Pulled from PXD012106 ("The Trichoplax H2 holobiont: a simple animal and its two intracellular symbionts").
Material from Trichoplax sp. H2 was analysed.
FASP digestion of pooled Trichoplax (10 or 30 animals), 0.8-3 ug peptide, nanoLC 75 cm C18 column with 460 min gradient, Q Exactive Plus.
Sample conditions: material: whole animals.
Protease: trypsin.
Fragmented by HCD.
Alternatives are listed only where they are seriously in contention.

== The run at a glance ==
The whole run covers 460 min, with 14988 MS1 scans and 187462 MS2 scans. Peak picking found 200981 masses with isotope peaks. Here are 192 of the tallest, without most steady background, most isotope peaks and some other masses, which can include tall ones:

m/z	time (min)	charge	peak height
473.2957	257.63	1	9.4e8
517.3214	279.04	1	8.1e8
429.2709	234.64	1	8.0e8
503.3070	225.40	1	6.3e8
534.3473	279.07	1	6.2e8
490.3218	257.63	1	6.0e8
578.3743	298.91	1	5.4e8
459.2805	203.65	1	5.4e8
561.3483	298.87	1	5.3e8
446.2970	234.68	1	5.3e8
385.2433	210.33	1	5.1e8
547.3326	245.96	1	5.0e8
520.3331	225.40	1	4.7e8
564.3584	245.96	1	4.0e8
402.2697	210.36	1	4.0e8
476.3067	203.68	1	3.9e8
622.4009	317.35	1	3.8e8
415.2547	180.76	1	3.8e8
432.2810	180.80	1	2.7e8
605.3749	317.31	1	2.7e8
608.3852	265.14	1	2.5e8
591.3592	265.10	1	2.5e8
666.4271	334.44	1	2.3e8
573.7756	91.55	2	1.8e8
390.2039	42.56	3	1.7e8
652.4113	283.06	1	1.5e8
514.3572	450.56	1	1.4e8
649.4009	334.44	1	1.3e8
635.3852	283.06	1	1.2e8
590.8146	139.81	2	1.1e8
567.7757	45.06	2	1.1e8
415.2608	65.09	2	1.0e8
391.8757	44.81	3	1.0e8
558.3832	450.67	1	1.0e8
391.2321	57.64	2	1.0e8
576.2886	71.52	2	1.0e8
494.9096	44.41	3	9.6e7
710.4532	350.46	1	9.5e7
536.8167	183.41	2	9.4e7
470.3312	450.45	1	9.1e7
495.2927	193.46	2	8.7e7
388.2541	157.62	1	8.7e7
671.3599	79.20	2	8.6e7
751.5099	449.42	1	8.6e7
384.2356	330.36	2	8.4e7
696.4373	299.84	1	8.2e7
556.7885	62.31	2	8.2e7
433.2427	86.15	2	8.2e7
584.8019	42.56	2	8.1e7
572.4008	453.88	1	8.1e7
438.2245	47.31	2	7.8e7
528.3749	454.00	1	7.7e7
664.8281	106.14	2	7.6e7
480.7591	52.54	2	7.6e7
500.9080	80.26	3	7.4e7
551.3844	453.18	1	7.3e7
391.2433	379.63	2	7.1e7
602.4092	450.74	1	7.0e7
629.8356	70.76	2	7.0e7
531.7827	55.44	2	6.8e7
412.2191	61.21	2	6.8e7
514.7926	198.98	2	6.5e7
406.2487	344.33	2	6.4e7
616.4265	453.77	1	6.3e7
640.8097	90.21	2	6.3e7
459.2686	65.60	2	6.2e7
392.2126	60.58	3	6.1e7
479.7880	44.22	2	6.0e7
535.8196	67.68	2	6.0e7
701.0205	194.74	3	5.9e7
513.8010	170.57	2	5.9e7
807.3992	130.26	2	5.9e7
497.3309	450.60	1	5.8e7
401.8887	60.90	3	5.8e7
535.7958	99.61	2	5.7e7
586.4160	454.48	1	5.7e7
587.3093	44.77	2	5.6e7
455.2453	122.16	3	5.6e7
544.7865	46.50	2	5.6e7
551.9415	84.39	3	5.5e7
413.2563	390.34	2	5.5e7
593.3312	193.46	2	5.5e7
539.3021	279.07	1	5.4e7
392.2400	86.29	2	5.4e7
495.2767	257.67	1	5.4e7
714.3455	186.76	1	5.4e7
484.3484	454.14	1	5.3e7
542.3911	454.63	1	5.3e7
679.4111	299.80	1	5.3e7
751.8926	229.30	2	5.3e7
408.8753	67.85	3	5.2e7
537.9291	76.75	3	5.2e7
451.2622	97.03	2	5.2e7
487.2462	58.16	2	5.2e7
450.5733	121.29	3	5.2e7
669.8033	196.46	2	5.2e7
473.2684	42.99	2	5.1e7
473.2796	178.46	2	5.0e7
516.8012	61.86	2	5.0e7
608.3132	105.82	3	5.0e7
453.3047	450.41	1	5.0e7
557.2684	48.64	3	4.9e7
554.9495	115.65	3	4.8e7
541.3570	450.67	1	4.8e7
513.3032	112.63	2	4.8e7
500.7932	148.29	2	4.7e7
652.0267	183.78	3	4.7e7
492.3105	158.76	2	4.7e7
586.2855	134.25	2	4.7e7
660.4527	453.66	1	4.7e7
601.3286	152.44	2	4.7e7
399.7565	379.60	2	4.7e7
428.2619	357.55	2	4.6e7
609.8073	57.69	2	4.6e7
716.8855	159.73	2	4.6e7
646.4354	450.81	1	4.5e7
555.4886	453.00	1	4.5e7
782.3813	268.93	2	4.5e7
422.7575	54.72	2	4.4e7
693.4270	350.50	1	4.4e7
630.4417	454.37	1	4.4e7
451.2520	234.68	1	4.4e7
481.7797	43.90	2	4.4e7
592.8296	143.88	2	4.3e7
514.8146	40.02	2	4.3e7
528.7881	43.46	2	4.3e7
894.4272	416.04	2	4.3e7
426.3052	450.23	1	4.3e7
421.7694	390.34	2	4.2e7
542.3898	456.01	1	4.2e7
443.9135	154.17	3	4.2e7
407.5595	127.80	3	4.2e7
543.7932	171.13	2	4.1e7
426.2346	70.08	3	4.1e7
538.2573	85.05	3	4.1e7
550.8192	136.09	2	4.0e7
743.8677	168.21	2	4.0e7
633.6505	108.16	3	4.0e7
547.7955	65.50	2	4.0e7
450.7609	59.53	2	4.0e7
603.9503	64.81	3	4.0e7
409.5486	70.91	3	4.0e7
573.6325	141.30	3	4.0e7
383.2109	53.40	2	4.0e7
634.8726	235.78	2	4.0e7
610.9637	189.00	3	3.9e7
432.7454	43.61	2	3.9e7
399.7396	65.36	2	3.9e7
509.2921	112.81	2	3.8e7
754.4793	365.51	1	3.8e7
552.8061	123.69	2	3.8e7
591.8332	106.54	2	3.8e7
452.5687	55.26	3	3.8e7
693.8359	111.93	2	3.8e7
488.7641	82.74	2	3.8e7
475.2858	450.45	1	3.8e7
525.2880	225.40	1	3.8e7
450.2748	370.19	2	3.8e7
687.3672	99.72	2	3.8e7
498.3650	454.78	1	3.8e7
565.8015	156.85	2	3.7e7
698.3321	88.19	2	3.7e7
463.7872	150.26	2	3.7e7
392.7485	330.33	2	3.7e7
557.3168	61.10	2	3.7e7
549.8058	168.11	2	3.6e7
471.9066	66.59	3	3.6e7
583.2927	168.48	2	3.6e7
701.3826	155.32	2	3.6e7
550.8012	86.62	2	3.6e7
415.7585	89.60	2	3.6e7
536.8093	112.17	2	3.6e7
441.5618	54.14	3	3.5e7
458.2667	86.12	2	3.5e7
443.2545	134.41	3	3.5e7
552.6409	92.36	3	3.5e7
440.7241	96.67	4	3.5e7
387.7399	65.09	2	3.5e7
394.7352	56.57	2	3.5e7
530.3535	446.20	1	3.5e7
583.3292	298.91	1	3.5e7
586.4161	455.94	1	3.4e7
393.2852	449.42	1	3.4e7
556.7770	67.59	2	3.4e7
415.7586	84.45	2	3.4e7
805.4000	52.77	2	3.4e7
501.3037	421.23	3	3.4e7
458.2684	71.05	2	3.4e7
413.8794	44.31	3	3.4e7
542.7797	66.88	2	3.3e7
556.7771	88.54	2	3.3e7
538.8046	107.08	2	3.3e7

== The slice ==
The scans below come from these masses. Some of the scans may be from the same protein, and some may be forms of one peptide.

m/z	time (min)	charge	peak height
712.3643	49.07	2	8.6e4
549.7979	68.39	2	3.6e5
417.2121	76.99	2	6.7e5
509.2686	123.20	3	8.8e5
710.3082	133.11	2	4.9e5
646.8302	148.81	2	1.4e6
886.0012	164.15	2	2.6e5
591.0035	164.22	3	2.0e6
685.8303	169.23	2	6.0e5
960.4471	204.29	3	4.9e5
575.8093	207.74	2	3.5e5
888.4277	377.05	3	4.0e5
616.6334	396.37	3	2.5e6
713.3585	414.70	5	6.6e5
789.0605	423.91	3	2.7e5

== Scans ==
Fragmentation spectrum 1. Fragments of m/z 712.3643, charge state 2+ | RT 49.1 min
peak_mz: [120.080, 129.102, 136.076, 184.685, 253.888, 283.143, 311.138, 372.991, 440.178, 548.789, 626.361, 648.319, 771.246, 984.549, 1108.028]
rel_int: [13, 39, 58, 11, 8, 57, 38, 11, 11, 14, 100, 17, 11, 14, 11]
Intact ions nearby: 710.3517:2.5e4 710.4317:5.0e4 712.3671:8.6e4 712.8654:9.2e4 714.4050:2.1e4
Putative IDs:
* YFEETKPERPK (probable, 90%)
Source protein: NADH dehydrogenase [ubiquinone] 1 alpha subcomplex subunit 6 (TRIADDRAFT_60386, B3S830, Trichoplax adhaerens)
Identified fragments: 626.36 [y5]; 136.08 [immonium Y]; 283.14 [a2]; 129.10 [y1-H2O]; 311.14 [b2]; 548.79 [y9-NH3 2+]; 984.55 [y8]; 120.08 [immonium F]; 440.18 [b3]

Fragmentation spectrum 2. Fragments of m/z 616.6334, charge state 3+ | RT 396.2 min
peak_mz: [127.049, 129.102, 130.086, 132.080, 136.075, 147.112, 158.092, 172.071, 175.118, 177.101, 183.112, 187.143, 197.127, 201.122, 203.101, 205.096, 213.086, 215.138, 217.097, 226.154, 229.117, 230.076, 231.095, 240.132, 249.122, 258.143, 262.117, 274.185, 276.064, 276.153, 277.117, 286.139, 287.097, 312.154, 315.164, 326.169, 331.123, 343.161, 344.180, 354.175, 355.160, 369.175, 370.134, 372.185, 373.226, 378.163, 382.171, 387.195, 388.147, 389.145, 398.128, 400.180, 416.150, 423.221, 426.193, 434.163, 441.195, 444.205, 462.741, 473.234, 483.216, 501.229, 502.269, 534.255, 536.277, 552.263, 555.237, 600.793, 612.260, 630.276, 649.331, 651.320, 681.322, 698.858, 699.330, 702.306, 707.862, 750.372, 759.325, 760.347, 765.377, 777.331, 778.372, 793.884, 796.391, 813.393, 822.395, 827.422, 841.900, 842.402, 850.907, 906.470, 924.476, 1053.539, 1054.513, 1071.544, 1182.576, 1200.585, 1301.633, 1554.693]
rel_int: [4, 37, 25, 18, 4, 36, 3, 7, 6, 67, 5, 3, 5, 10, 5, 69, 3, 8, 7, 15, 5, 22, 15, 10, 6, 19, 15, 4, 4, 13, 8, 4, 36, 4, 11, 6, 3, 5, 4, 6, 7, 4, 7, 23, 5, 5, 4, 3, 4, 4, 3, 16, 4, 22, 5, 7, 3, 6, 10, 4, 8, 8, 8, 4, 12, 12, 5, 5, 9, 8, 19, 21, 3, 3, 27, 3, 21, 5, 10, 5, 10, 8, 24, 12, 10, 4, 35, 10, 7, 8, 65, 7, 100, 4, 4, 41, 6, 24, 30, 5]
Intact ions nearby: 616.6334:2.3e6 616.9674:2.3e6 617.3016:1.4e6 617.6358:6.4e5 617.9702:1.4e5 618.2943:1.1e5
Putative IDs:
* FGGGN[+0.9840]LTEFPKFEFEK (secure, 99%)
Source protein: Uncharacterized protein (TRIADDRAFT_38228, B3S7K8, Trichoplax adhaerens)
Identified fragments: 924.48 [y7]; 205.10 [b2]; 177.10 [a2]; 850.91 [y15 2+]; 1071.54 [y8]; 129.10 [y1-H2O]; 287.10 [int(GGGN[+0.9840])]; 147.11 [y1]; 822.40 [y14 2+]; 1301.63 [y10]; 699.33 [y5]; 130.09 [y1-NH3]; 1200.59 [y9]; 778.37 [int(PKFEFE)]; 230.08 [int(GGN[+0.9840])]; 423.22 [y3]; 651.32 [y10 2+]; 707.86 [y11 2+]; 649.33 [int(PKFEF)]; 258.14 [y2-H2O]; 262.12 [b3]; 231.10 [int(TE)]; 226.15 [int(PK)]; 276.15 [y2]; 793.88 [y13 2+]; 552.26 [y4]; 536.28 [y8 2+]; 462.74 [y7 2+]; 759.33 [b8-H2O]; 827.42 [y6]; 201.12 [int(N[+0.9840]L-CO)]; 765.38 [y12 2+]; 842.40 [y15-H2O 2+ isotope]; 215.14 [int(LT)]; 777.33 [b8]; 277.12 [int(EF)]; 906.47 [y7-H2O]; 172.07 [int(GGG)]; 434.16 [b5]; 841.90 [y15-H2O 2+]; 326.17 [int(LTE-H2O)]; 1182.58 [y9-H2O]; 249.12 [int(EF-CO)]; 197.13 [int(LT-H2O)]; 229.12 [int(N[+0.9840]L)]; 203.10 [int(TE-CO)]; 343.16 [int(GGN[+0.9840]L)]; 600.79 [y9 2+]; 378.16 [int(TEF)]; 416.15 [b5-H2O]; 1053.54 [y8-H2O]; 534.26 [y4-H2O]; 813.39 [y14-H2O 2+]; 1054.51 [y8-NH3]; 286.14 [int(GN[+0.9840]L)]; 344.18 [int(LTE)]; 681.32 [y5-H2O]; 187.14 [int(LT-CO)]; 213.09 [int(TE-H2O)]; 698.86 [y11-H2O 2+]

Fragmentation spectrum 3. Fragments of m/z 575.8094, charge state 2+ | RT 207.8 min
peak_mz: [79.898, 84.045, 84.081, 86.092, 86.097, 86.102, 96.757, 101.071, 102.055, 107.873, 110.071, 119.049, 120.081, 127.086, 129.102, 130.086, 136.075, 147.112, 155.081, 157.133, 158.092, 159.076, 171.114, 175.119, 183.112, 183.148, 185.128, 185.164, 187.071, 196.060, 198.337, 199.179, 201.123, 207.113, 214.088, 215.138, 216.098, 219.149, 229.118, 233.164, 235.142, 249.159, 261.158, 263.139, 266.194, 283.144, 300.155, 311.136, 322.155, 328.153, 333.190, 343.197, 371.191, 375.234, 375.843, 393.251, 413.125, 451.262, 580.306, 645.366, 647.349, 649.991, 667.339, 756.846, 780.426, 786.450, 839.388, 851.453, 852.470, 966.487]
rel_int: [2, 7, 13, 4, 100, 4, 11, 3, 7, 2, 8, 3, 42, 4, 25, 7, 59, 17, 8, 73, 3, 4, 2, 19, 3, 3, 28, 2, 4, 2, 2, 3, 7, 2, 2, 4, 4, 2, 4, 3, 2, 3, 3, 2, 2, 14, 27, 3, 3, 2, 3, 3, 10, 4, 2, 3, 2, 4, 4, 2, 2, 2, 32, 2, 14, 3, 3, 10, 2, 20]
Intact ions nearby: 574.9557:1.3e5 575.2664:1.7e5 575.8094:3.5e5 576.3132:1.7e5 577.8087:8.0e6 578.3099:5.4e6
Putative IDs:
* ALDALSEIYR (secure, 99%)
Source protein: 26S proteasome non-ATPase regulatory subunit 5 (TRIADDRAFT_53315, B3RNW4, Trichoplax adhaerens)
Identified fragments: 86.10 [immonium L/I]; 157.13 [a2]; 136.08 [immonium Y]; 667.34 [y5]; 185.13 [b2]; 300.16 [b3]; 966.49 [y8]; 175.12 [y1]; 780.43 [y6]; 851.45 [y7]; 371.19 [b4]; 84.05 [immonium E-H2O]; 102.06 [immonium E]; 201.12 [int(LS)]; 580.31 [y4]; 187.07 [int(DA)]; 229.12 [int(LD)]; 451.26 [y3]; 159.08 [int(DA-CO)]; 183.11 [int(LS-H2O)]; 158.09 [y1-NH3]; 343.20 [a4]

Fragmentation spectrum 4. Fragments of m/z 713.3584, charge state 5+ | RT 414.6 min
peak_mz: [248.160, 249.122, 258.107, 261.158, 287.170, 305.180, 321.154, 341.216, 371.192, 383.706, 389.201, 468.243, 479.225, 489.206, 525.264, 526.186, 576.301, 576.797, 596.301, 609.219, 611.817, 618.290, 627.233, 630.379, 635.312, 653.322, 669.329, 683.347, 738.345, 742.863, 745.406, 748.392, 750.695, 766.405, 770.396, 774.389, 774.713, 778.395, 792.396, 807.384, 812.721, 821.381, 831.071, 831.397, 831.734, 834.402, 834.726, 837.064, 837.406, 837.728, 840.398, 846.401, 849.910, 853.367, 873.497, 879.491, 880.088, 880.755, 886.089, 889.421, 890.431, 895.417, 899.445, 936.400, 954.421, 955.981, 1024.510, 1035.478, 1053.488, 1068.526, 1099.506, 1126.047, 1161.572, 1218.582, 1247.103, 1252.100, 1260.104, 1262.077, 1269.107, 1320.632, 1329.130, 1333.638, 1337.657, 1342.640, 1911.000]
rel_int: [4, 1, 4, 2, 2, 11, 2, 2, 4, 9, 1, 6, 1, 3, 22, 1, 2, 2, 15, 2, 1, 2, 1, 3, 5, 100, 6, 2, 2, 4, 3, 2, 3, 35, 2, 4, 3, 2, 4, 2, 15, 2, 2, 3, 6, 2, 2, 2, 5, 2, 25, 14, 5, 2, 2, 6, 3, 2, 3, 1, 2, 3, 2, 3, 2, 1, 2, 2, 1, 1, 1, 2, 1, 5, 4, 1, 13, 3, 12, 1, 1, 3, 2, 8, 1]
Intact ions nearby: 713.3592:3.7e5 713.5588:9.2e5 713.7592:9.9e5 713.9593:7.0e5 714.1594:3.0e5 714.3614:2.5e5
Putative IDs:
* STSIKLDKYDADFVDVIHSDADTFLLGAGYGTK (favoured, 75%)
* something unlisted (outside chance, 25%)
Identified fragments: 653.32 [y7]; 766.41 [y8]; 525.26 [y5]; 596.30 [y6]; 812.72 [b22 3+]; 846.40 [b23 3+]; 1260.10 [b23-H2O 2+]; 1269.11 [b23 2+]; 305.18 [y3]; 383.71 [y8 2+]; 1342.64 [b24 2+]; 669.33 [b12 2+]; 468.24 [y4]; 879.49 [y9]; 1218.58 [b22 2+]; 635.31 [y7-H2O]; 849.91 [b15 2+]; 742.86 [b13 2+]; 371.19 [b4-H2O]; 248.16 [y2]; 258.11 [b3-H2O]; 792.40 [b14 2+]; 750.70 [b20 3+]; 895.42 [b24 3+]; 630.38 [b6]; 1333.64 [b24-H2O 2+]; 745.41 [b7]; 1024.51 [b18 2+]; 576.80 [b10 2+ isotope]; 576.30 [b10 2+]; 748.39 [y8-H2O]; 899.45 [b16 2+]; 1337.66 [b12]; 873.50 [b8]; 287.17 [y3-H2O]; 261.16 [int(FL)]; 683.35 [b18 3+]; 611.82 [b11 2+]; 955.98 [b17 2+]; 249.12 [int(TF)]; 389.20 [b4]; 1320.63 [b12-NH3]

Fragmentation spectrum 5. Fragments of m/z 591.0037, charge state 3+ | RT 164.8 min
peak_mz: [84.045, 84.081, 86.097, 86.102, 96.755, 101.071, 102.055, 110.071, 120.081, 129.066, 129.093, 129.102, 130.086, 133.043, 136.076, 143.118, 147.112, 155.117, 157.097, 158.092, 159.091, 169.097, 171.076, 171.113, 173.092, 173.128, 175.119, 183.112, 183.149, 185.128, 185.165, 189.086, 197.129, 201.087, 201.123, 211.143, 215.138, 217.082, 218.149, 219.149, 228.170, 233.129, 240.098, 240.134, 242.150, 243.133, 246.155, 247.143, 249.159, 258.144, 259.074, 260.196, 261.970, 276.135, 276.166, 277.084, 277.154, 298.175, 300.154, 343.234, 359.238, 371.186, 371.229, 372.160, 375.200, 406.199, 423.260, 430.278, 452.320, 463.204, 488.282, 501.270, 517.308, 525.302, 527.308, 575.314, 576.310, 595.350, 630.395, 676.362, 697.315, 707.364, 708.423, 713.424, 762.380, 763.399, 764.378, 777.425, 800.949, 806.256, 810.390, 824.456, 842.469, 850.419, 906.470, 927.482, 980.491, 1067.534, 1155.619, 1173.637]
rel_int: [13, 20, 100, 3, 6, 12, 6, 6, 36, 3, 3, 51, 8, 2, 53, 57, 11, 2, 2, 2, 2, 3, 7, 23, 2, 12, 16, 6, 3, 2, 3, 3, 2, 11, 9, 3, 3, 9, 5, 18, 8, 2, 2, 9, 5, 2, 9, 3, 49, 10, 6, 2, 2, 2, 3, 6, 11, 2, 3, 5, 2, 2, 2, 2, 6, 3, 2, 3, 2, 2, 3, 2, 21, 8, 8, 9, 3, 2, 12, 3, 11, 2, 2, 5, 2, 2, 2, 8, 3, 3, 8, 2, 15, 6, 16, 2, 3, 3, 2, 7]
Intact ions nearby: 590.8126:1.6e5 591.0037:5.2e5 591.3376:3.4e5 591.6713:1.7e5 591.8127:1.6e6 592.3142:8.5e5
Putative IDs:
* AVAEVKPLLSSTSIEAR (secure, 99%)
Source protein: NADH dehydrogenase [ubiquinone] 1 alpha subcomplex subunit 6 (TRIADDRAFT_60386, B3S830, Trichoplax adhaerens)
Identified fragments: 86.10 [immonium L/I]; 143.12 [a2]; 171.11 [b2]; 84.08 [immonium K-NH3]; 175.12 [y1]; 84.05 [immonium E-H2O]; 246.16 [y2]; 575.31 [y5]; 1173.64 [y11]; 375.20 [y3]; 850.42 [y8]; 102.06 [immonium E]; 242.15 [b3]; 800.95 [y15 2+]; 488.28 [y4]; 300.15 [int(VAE)]; 676.36 [y6]; 763.40 [y7]; 158.09 [y1-NH3]; 452.32 [int(KPLL)]
Probable second peptide in the scan: YIEM[+15.9949]ISAAIR, 2+, precursor 591.81. Ions: 277.15 [b2]; 359.24 [y3]; 406.20 [b3]; 430.28 [y4]; 517.31 [y5]; 630.40 [y6]; 777.43 [y7]; 906.47 [y8]

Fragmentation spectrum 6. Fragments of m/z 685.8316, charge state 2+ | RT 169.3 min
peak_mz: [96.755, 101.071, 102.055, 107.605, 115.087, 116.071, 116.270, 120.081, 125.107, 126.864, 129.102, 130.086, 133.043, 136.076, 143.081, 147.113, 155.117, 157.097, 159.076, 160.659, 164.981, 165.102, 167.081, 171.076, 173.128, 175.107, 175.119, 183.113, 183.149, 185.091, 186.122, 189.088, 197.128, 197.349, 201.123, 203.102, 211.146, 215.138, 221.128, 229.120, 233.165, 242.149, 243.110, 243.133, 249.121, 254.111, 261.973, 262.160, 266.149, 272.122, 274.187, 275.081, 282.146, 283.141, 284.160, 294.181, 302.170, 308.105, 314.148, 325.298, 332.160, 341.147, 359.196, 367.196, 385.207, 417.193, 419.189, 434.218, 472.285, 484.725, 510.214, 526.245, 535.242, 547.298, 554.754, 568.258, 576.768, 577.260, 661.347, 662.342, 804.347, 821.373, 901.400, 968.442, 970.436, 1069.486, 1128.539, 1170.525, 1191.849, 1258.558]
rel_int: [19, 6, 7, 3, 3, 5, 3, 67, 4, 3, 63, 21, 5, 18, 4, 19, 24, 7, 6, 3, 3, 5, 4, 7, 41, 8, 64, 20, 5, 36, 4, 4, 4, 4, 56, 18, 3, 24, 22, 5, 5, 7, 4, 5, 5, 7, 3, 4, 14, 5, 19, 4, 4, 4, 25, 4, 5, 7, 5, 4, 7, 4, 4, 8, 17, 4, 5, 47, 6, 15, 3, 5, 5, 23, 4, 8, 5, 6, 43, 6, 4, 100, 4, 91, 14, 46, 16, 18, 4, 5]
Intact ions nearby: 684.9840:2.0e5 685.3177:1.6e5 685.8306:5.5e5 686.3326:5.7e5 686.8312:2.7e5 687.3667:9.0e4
Putative IDs:
* LSTTFC[+57.0215]NLC[+57.0215]VR (secure, 99%)
Source protein: Peflin (TRIADDRAFT_21717, B3RQA5, Trichoplax adhaerens)
Identified fragments: 821.37 [y6]; 968.44 [y7]; 120.08 [immonium F]; 175.12 [y1]; 201.12 [b2]; 434.22 [y3]; 1069.49 [y8]; 661.35 [y5]; 173.13 [a2]; 185.09 [int(TT-H2O)]; 284.16 [b3-H2O]; 547.30 [y4]; 221.13 [int(TF-CO)]; 183.11 [b2-H2O]; 274.19 [y2]; 1170.53 [y9]; 203.10 [int(TT)]; 385.21 [b4-H2O]; 484.73 [y7 2+]; 175.11 [int(TT-CO)]; 171.08 [int(ST-H2O)]; 308.11 [int(FC[+57.0215])]; 577.26 [y9-NH3 2+]; 133.04 [immonium C(cam)]; 535.24 [y8 2+]; 526.25 [y8-H2O 2+]; 576.77 [y9-H2O 2+]; 249.12 [int(TF)]; 302.17 [b3]; 275.08 [int(C[+57.0215]N)]; 804.35 [y6-NH3]; 189.09 [int(ST)]; 417.19 [y3-NH3]

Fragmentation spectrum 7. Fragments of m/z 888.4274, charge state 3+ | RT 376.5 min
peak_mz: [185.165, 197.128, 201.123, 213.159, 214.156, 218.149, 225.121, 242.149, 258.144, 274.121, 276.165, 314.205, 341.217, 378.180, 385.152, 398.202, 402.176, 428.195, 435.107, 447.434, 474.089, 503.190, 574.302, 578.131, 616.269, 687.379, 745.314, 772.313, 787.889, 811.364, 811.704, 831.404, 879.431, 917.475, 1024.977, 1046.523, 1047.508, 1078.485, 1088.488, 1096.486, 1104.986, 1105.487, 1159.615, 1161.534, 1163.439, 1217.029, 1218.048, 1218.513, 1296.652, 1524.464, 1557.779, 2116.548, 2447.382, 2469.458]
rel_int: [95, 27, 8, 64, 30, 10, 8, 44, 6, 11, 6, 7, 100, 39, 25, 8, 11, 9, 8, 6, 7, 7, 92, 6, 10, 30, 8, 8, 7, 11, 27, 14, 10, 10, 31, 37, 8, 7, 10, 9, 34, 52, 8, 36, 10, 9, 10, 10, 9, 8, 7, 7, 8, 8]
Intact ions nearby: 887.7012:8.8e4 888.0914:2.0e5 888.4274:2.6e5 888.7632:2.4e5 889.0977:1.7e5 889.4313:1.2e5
Putative IDs: no peptide assigned

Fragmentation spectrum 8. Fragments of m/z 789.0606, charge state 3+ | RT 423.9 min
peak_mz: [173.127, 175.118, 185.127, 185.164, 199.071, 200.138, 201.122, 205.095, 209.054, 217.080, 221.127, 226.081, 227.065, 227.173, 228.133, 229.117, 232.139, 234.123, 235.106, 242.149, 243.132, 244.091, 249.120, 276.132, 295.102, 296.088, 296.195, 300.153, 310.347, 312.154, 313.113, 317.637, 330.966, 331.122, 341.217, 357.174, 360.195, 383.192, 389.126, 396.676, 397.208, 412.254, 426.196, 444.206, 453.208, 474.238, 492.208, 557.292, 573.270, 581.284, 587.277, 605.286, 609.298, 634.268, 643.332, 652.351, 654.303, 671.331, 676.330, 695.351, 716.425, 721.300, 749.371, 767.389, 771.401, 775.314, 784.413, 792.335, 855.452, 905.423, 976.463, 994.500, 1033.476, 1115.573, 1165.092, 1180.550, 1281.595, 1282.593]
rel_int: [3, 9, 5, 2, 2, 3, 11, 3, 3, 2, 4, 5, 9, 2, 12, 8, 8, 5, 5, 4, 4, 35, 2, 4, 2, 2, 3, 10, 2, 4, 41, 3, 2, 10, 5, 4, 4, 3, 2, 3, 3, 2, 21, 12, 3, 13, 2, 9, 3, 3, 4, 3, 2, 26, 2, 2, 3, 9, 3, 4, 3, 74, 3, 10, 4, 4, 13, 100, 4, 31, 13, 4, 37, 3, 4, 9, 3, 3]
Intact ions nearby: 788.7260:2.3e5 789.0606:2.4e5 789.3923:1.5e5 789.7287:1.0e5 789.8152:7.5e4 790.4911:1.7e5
Putative IDs:
* DQSILNIALDTFGAIASC[+57.0215]NQGR selected as M+1 (secure, 99%)
Source protein: 26S proteasome non-ATPase regulatory subunit 5 (TRIADDRAFT_53315, B3RNW4, Trichoplax adhaerens)
Identified fragments: 792.34 [y7]; 721.30 [y6]; 313.11 [b3-H2O]; 1033.48 [y10]; 244.09 [b2]; 905.42 [y8]; 634.27 [y5]; 426.20 [b4-H2O]; 784.41 [b7]; 976.46 [y9]; 474.24 [y4]; 228.13 [int(LN)]; 444.21 [b4]; 201.12 [int(SI)]; 331.12 [b3]; 767.39 [b7-NH3]; 300.15 [int(ALD)]; 175.12 [y1]; 1180.55 [y11]; 227.07 [b2-NH3]; 671.33 [b6]; 557.29 [b5]; 232.14 [y2]; 229.12 [int(LD)]; 185.13 [int(IA)]; 226.08 [b2-H2O]; 341.22 [int(ILN)]; 276.13 [int(FGA)]; 360.20 [y3]; 221.13 [int(TF-CO)]; 775.31 [y7-NH3]; 242.15 [int(GAI)]; 855.45 [b8]; 1282.59 [y12 isotope]; 200.14 [int(LN-CO)]; 173.13 [int(SI-CO)]; 317.64 [y5 2+]; 205.10 [int(FG)]; 654.30 [b6-NH3]; 1281.60 [y12]; 396.68 [y7 2+]; 453.21 [y8 2+]; 412.25 [int(LNIA)]; 643.33 [a6]; 217.08 [int(DT)]; 199.07 [int(DT-H2O)]; 227.17 [int(IL)]; 249.12 [int(TF)]

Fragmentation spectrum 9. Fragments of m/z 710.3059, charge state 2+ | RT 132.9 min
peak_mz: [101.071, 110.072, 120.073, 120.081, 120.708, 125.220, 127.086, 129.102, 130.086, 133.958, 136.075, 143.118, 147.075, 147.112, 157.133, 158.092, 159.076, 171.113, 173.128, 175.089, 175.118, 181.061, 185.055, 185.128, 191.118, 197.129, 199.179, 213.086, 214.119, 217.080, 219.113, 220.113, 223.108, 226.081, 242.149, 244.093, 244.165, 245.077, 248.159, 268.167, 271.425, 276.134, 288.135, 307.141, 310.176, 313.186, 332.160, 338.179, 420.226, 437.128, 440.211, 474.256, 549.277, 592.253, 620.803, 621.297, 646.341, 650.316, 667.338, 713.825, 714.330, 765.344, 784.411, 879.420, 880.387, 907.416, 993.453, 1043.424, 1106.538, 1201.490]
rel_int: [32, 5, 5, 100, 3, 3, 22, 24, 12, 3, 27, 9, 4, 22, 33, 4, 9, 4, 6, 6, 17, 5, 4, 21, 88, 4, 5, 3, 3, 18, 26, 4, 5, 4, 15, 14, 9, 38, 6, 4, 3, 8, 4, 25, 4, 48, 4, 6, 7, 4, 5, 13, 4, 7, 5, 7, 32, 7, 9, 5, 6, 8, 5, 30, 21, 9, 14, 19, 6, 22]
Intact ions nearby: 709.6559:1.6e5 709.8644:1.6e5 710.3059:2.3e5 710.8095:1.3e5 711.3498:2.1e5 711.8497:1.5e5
Putative IDs:
* AFGTYDDTEIC[+57.0215]K (secure, 99%)
Source protein: Ribosome maturation protein SBDS (TRIADDRAFT_28466, B3S4K1, Trichoplax adhaerens)
Identified fragments: 120.08 [immonium F]; 191.12 [a2]; 136.08 [immonium Y]; 219.11 [b2]; 307.14 [y2]; 129.10 [y1-H2O]; 147.11 [y1]; 1201.49 [y10]; 880.39 [y7]; 1043.42 [y8]; 217.08 [int(DT)]; 130.09 [y1-NH3]; 159.08 [int(GT)]; 765.34 [y6]; 276.13 [b3]; 420.23 [y3]; 592.25 [y10-H2O 2+]; 650.32 [y5]; 549.28 [y4]

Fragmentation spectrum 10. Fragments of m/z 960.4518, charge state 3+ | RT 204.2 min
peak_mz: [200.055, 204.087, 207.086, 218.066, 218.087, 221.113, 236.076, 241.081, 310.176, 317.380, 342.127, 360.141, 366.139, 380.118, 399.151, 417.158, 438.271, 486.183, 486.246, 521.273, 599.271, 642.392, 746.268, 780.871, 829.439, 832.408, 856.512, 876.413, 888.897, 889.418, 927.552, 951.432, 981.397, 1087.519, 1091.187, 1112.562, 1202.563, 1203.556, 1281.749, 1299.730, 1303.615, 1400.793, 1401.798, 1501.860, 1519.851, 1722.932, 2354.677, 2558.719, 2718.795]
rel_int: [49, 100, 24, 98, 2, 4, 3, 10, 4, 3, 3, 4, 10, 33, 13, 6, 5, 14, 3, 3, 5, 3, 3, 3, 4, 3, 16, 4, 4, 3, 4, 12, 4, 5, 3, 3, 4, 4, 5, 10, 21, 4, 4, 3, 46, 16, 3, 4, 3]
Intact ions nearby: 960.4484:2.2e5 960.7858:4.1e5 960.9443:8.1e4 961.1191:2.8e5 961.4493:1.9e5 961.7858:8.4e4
Putative IDs: no peptide assigned

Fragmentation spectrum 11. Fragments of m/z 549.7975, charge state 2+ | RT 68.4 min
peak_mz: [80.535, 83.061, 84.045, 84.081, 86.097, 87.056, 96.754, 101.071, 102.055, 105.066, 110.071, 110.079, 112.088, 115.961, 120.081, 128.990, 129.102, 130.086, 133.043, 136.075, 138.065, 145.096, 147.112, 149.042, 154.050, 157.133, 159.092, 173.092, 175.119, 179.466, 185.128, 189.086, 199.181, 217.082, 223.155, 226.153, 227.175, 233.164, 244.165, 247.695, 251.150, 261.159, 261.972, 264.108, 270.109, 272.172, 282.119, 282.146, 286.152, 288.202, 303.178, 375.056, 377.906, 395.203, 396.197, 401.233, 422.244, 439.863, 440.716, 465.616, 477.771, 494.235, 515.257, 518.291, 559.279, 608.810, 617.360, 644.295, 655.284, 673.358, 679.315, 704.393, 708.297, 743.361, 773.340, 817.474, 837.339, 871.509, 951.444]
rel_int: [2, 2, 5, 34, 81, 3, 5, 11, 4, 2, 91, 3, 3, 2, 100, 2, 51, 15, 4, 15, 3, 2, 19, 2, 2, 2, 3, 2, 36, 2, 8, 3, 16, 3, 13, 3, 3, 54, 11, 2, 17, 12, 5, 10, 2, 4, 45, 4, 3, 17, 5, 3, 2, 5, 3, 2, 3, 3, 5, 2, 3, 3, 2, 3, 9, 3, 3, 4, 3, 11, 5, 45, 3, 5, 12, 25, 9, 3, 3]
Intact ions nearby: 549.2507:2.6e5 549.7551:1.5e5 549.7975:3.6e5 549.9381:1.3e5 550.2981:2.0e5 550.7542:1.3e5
Putative IDs:
* SGHISVTELR (secure, 99%)
Source protein: Peflin (TRIADDRAFT_21717, B3RQA5, Trichoplax adhaerens)
Identified fragments: 110.07 [immonium H]; 86.10 [immonium L/I]; 282.12 [b3]; 704.39 [y6]; 175.12 [y1]; 817.47 [y7]; 288.20 [y2]; 264.11 [b3-H2O]; 84.05 [immonium E-H2O]; 395.20 [b4]; 102.06 [immonium E]; 112.09 [immonium R-NH3]; 518.29 [y4]; 617.36 [y5]; 477.77 [y8 2+]

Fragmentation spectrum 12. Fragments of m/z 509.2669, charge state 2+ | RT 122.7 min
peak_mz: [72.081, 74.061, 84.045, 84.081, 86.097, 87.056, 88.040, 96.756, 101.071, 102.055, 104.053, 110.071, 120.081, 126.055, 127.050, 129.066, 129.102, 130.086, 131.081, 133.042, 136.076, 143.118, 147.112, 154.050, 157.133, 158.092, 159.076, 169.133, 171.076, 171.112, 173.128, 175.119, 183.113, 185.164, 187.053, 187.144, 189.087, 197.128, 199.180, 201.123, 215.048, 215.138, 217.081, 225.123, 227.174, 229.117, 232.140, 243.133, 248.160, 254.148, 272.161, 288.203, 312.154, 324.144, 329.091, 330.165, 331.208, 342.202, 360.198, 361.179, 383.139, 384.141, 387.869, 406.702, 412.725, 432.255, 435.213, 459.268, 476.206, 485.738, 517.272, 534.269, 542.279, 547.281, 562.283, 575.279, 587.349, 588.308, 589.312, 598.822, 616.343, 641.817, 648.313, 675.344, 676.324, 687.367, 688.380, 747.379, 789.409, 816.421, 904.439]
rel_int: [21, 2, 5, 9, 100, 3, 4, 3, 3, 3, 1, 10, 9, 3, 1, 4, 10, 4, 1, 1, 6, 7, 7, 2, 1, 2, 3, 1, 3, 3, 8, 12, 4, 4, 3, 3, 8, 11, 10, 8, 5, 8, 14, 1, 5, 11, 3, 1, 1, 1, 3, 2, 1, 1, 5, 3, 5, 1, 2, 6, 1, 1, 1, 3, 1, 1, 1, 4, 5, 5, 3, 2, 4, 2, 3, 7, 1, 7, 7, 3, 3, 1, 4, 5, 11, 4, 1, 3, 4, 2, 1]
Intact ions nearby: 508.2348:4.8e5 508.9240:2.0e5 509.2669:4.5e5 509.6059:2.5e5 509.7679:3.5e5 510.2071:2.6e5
Putative IDs:
* LDITVDEGR (probable, 90%)
Source protein: NADH dehydrogenase [ubiquinone] 1 alpha subcomplex subunit 6 (TRIADDRAFT_60386, B3S830, Trichoplax adhaerens)
Identified fragments: 86.10 [immonium L/I]; 72.08 [immonium V]; 175.12 [y1]; 229.12 [b2]; 676.32 [y6]; 201.12 [a2]; 575.28 [y5]; 361.18 [y3]; 84.05 [immonium E-H2O]; 476.21 [y4]; 789.41 [y7]; 88.04 [immonium D]; 102.06 [immonium E]; 232.14 [y2]; 330.17 [int(DIT)]; 74.06 [immonium T]; 158.09 [y1-NH3]; 342.20 [b3]; 904.44 [y8]; 312.15 [int(DIT-H2O)]

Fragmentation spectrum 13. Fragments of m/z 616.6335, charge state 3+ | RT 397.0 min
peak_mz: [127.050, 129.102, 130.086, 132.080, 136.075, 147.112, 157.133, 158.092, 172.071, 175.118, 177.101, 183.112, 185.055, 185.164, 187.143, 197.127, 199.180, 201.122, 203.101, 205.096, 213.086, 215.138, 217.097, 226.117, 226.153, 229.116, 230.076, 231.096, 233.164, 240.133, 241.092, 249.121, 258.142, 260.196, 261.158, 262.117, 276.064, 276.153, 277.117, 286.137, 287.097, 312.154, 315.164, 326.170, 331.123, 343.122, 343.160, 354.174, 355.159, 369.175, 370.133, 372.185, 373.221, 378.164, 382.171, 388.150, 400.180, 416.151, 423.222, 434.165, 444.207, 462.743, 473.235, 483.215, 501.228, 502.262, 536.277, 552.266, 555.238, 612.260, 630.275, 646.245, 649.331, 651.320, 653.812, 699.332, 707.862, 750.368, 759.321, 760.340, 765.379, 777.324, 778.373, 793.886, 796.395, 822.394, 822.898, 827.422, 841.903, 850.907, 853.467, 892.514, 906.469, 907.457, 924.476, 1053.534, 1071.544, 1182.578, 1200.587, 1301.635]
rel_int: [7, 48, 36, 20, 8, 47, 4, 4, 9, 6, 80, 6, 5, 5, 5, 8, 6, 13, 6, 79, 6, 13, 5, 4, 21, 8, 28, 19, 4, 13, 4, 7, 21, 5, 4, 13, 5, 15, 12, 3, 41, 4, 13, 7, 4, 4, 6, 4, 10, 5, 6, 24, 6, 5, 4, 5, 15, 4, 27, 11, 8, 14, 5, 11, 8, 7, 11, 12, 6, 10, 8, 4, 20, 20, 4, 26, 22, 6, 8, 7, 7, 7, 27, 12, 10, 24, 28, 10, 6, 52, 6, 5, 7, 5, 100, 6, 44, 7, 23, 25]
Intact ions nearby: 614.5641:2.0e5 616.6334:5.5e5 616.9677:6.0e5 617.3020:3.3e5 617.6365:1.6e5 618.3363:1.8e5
Same precursor as scan 2. Recurring here: that scan's y9, y10, y10 2+, y11 2+, y12 2+, y13 2+, y14 2+ and y15 2+.
Putative IDs:
* FGGGN[+0.9840]LTEFPKFEFEK (secure, 99%)
Source protein: Uncharacterized protein (TRIADDRAFT_38228, B3S7K8, Trichoplax adhaerens)
Identified fragments: 924.48 [y7]; 177.10 [a2]; 205.10 [b2]; 850.91 [y15 2+]; 129.10 [y1-H2O]; 147.11 [y1]; 1071.54 [y8]; 287.10 [int(GGGN[+0.9840])]; 130.09 [y1-NH3]; 230.08 [int(GGN[+0.9840])]; 822.90 [y14 2+ isotope]; 778.37 [int(PKFEFE)]; 423.22 [y3]; 699.33 [y5]; 1301.64 [y10]; 822.39 [y14 2+]; 1200.59 [y9]; 707.86 [y11 2+]; 258.14 [y2-H2O]; 226.15 [int(PK)]; 649.33 [int(PKFEF)]; 651.32 [y10 2+]; 231.10 [int(TE)]; 276.15 [y2]; 462.74 [y7 2+]; 215.14 [int(LT)]; 262.12 [b3]; 201.12 [int(N[+0.9840]L-CO)]; 277.12 [int(EF)]; 552.27 [y4]; 793.89 [y13 2+]; 536.28 [y8 2+]; 434.17 [b5]; 827.42 [y6]; 172.07 [int(GGG)]; 197.13 [int(LT-H2O)]; 229.12 [int(N[+0.9840]L)]; 759.32 [b8-H2O]; 249.12 [int(EF-CO)]; 906.47 [y7-H2O]; 502.26 [int(EFPK)]; 1182.58 [y9-H2O]; 765.38 [y12 2+]; 841.90 [y15-H2O 2+]; 373.22 [int(FPK)]; 1053.53 [y8-H2O]; 203.10 [int(TE-CO)]; 213.09 [int(TE-H2O)]; 343.16 [int(GGN[+0.9840]L)]; 378.16 [int(TEF)]; 187.14 [int(LT-CO)]; 907.46 [y7-NH3]; 416.15 [b5-H2O]; 286.14 [int(GN[+0.9840]L)]

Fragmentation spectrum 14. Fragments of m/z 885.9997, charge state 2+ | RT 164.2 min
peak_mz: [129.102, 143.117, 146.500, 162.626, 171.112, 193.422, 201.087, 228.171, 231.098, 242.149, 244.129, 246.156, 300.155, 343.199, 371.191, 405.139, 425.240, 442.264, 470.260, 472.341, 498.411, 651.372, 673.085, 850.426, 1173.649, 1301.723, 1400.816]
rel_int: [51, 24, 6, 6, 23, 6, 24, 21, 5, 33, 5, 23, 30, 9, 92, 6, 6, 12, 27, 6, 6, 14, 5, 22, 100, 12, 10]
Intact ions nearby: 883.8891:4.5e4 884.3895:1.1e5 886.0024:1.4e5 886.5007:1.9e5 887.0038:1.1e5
Same neutral mass as scan 5, in a different charge state. Recurring here: that scan's b2, b3, y2, y8 and y11.
Putative IDs:
* AVAEVKPLLSSTSIEAR (probable, 90%)
Source protein: NADH dehydrogenase [ubiquinone] 1 alpha subcomplex subunit 6 (TRIADDRAFT_60386, B3S830, Trichoplax adhaerens)
Identified fragments: 1173.65 [y11]; 371.19 [b4]; 242.15 [b3]; 300.16 [int(VAE)]; 470.26 [b5]; 201.09 [int(AE)]; 143.12 [a2]; 171.11 [b2]; 246.16 [y2]; 850.43 [y8]; 228.17 [int(VK)]; 651.37 [y12 2+]; 442.26 [a5]; 1400.82 [y13]; 343.20 [a4]

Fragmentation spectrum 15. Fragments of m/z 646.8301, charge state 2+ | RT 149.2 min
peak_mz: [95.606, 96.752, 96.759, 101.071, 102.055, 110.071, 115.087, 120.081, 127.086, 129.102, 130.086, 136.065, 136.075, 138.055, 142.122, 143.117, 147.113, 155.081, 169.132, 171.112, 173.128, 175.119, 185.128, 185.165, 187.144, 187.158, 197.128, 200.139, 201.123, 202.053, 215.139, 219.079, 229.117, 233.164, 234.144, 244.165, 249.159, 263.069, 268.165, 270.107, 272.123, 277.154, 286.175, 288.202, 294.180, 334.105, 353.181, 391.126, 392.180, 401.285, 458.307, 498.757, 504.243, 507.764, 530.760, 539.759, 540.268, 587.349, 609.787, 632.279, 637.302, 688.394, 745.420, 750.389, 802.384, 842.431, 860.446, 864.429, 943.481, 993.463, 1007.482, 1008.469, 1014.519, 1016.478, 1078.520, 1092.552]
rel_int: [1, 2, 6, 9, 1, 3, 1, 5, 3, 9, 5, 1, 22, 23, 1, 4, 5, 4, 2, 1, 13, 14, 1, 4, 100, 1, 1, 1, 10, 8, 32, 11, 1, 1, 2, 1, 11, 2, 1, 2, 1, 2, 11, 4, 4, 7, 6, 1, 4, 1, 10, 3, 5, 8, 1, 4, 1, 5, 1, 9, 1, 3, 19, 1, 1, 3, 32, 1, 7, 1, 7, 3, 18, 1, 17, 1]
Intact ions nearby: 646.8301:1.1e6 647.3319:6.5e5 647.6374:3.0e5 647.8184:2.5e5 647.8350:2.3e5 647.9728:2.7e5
Putative IDs:
* SIVENLNNYAR (favoured, 70%)
* something unlisted (outside chance, 30%)
Source protein: alpha-1,2-Mannosidase (TRIADDRAFT_20429, B3RPB3, Trichoplax adhaerens), if the peptide is right
Identified fragments: 136.08 [immonium Y]; 175.12 [y1]; 173.13 [a2]; 201.12 [b2]; 993.46 [y8]; 637.30 [y5]; 102.06 [immonium E]; 864.43 [y7]; 1092.55 [y9]; 750.39 [y6]

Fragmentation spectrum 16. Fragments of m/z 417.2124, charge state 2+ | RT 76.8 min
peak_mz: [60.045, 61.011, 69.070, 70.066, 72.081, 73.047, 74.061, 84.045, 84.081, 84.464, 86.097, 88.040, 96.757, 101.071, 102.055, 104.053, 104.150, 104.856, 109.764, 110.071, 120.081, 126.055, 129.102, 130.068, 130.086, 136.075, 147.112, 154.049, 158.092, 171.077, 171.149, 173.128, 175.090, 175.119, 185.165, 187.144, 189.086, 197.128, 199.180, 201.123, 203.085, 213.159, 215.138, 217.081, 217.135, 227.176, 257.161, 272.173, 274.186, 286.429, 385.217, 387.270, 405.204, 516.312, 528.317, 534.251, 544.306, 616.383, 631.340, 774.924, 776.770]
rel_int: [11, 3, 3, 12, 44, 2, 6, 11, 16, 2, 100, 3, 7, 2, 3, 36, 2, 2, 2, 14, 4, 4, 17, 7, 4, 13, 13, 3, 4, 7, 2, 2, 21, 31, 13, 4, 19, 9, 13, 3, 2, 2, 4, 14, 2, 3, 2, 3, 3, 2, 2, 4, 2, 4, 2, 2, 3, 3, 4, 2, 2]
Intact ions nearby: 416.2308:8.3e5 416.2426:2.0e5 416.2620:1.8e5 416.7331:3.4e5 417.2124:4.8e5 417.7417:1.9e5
Putative IDs:
* MADELVR (secure, 98%)
Source protein: Uncharacterized protein (TRIADDRAFT_38228, B3S7K8, Trichoplax adhaerens)
Identified fragments: 86.10 [immonium L/I]; 72.08 [immonium V]; 104.05 [immonium M]; 175.12 [y1]; 175.09 [a2]; 185.17 [int(LV-CO)]; 84.05 [immonium E-H2O]; 516.31 [y4]; 387.27 [y3]; 631.34 [y5]; 158.09 [y1-NH3]; 274.19 [y2]; 102.06 [immonium E]; 88.04 [immonium D]; 203.09 [b2]; 213.16 [int(LV)]; 257.16 [y2-NH3]

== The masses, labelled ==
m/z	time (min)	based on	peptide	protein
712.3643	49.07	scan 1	YFEETKPERPK	NADH dehydrogenase [ubiquinone] 1 alpha subcomplex subunit 6 (B3S830)
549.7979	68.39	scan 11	SGHISVTELR	Peflin (B3RQA5)
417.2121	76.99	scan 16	MADELVR	Uncharacterized protein (B3S7K8)
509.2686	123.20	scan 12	LDITVDEGR	NADH dehydrogenase [ubiquinone] 1 alpha subcomplex subunit 6 (B3S830)
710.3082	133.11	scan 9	AFGTYDDTEIC[+57.0215]K	Ribosome maturation protein SBDS (B3S4K1)
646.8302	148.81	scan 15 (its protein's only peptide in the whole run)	SIVENLNNYAR (uncertain)	alpha-1,2-Mannosidase (B3RPB3), if the peptide is right (rests on one peptide)
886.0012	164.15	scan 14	AVAEVKPLLSSTSIEAR	NADH dehydrogenase [ubiquinone] 1 alpha subcomplex subunit 6 (B3S830)
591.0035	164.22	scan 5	AVAEVKPLLSSTSIEAR	NADH dehydrogenase [ubiquinone] 1 alpha subcomplex subunit 6 (B3S830)
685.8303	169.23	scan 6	LSTTFC[+57.0215]NLC[+57.0215]VR	Peflin (B3RQA5)
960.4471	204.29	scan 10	no label	-
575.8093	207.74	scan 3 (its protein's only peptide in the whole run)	ALDALSEIYR	26S proteasome non-ATPase regulatory subunit 5 (B3RNW4) (rests on one peptide)
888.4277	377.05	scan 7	no label	-
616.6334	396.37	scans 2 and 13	FGGGN[+0.9840]LTEFPKFEFEK	Uncharacterized protein (B3S7K8)
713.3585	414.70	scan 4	STSIKLDKYDADFVDVIHSDADTFLLGAGYGTK (uncertain)	-
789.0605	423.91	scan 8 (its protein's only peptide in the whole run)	DQSILNIALDTFGAIASC[+57.0215]NQGR selected as M+1	26S proteasome non-ATPase regulatory subunit 5 (B3RNW4) (rests on one peptide)

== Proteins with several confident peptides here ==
- Scans 1, 5, 12 and 14: 3 peptides of NADH dehydrogenase [ubiquinone] 1 alpha subcomplex subunit 6 (TRIADDRAFT_60386, B3S830, Trichoplax adhaerens). These scans cover residues 5-21, 44-52 and 98-108 of its 120 residues.
- Scans 2, 13 and 16: 2 peptides of Uncharacterized protein (TRIADDRAFT_38228, B3S7K8, Trichoplax adhaerens). These scans cover residues 48-54 and 59-74 of its 74 residues.
- Scans 3 and 8: 2 peptides of 26S proteasome non-ATPase regulatory subunit 5 (TRIADDRAFT_53315, B3RNW4, Trichoplax adhaerens). These scans cover residues 327-348 and 382-391 of its 522 residues.
- Scans 6 and 11: 2 peptides of Peflin (TRIADDRAFT_21717, B3RQA5, Trichoplax adhaerens). These scans cover residues 7-16 and 93-103 of its 153 residues.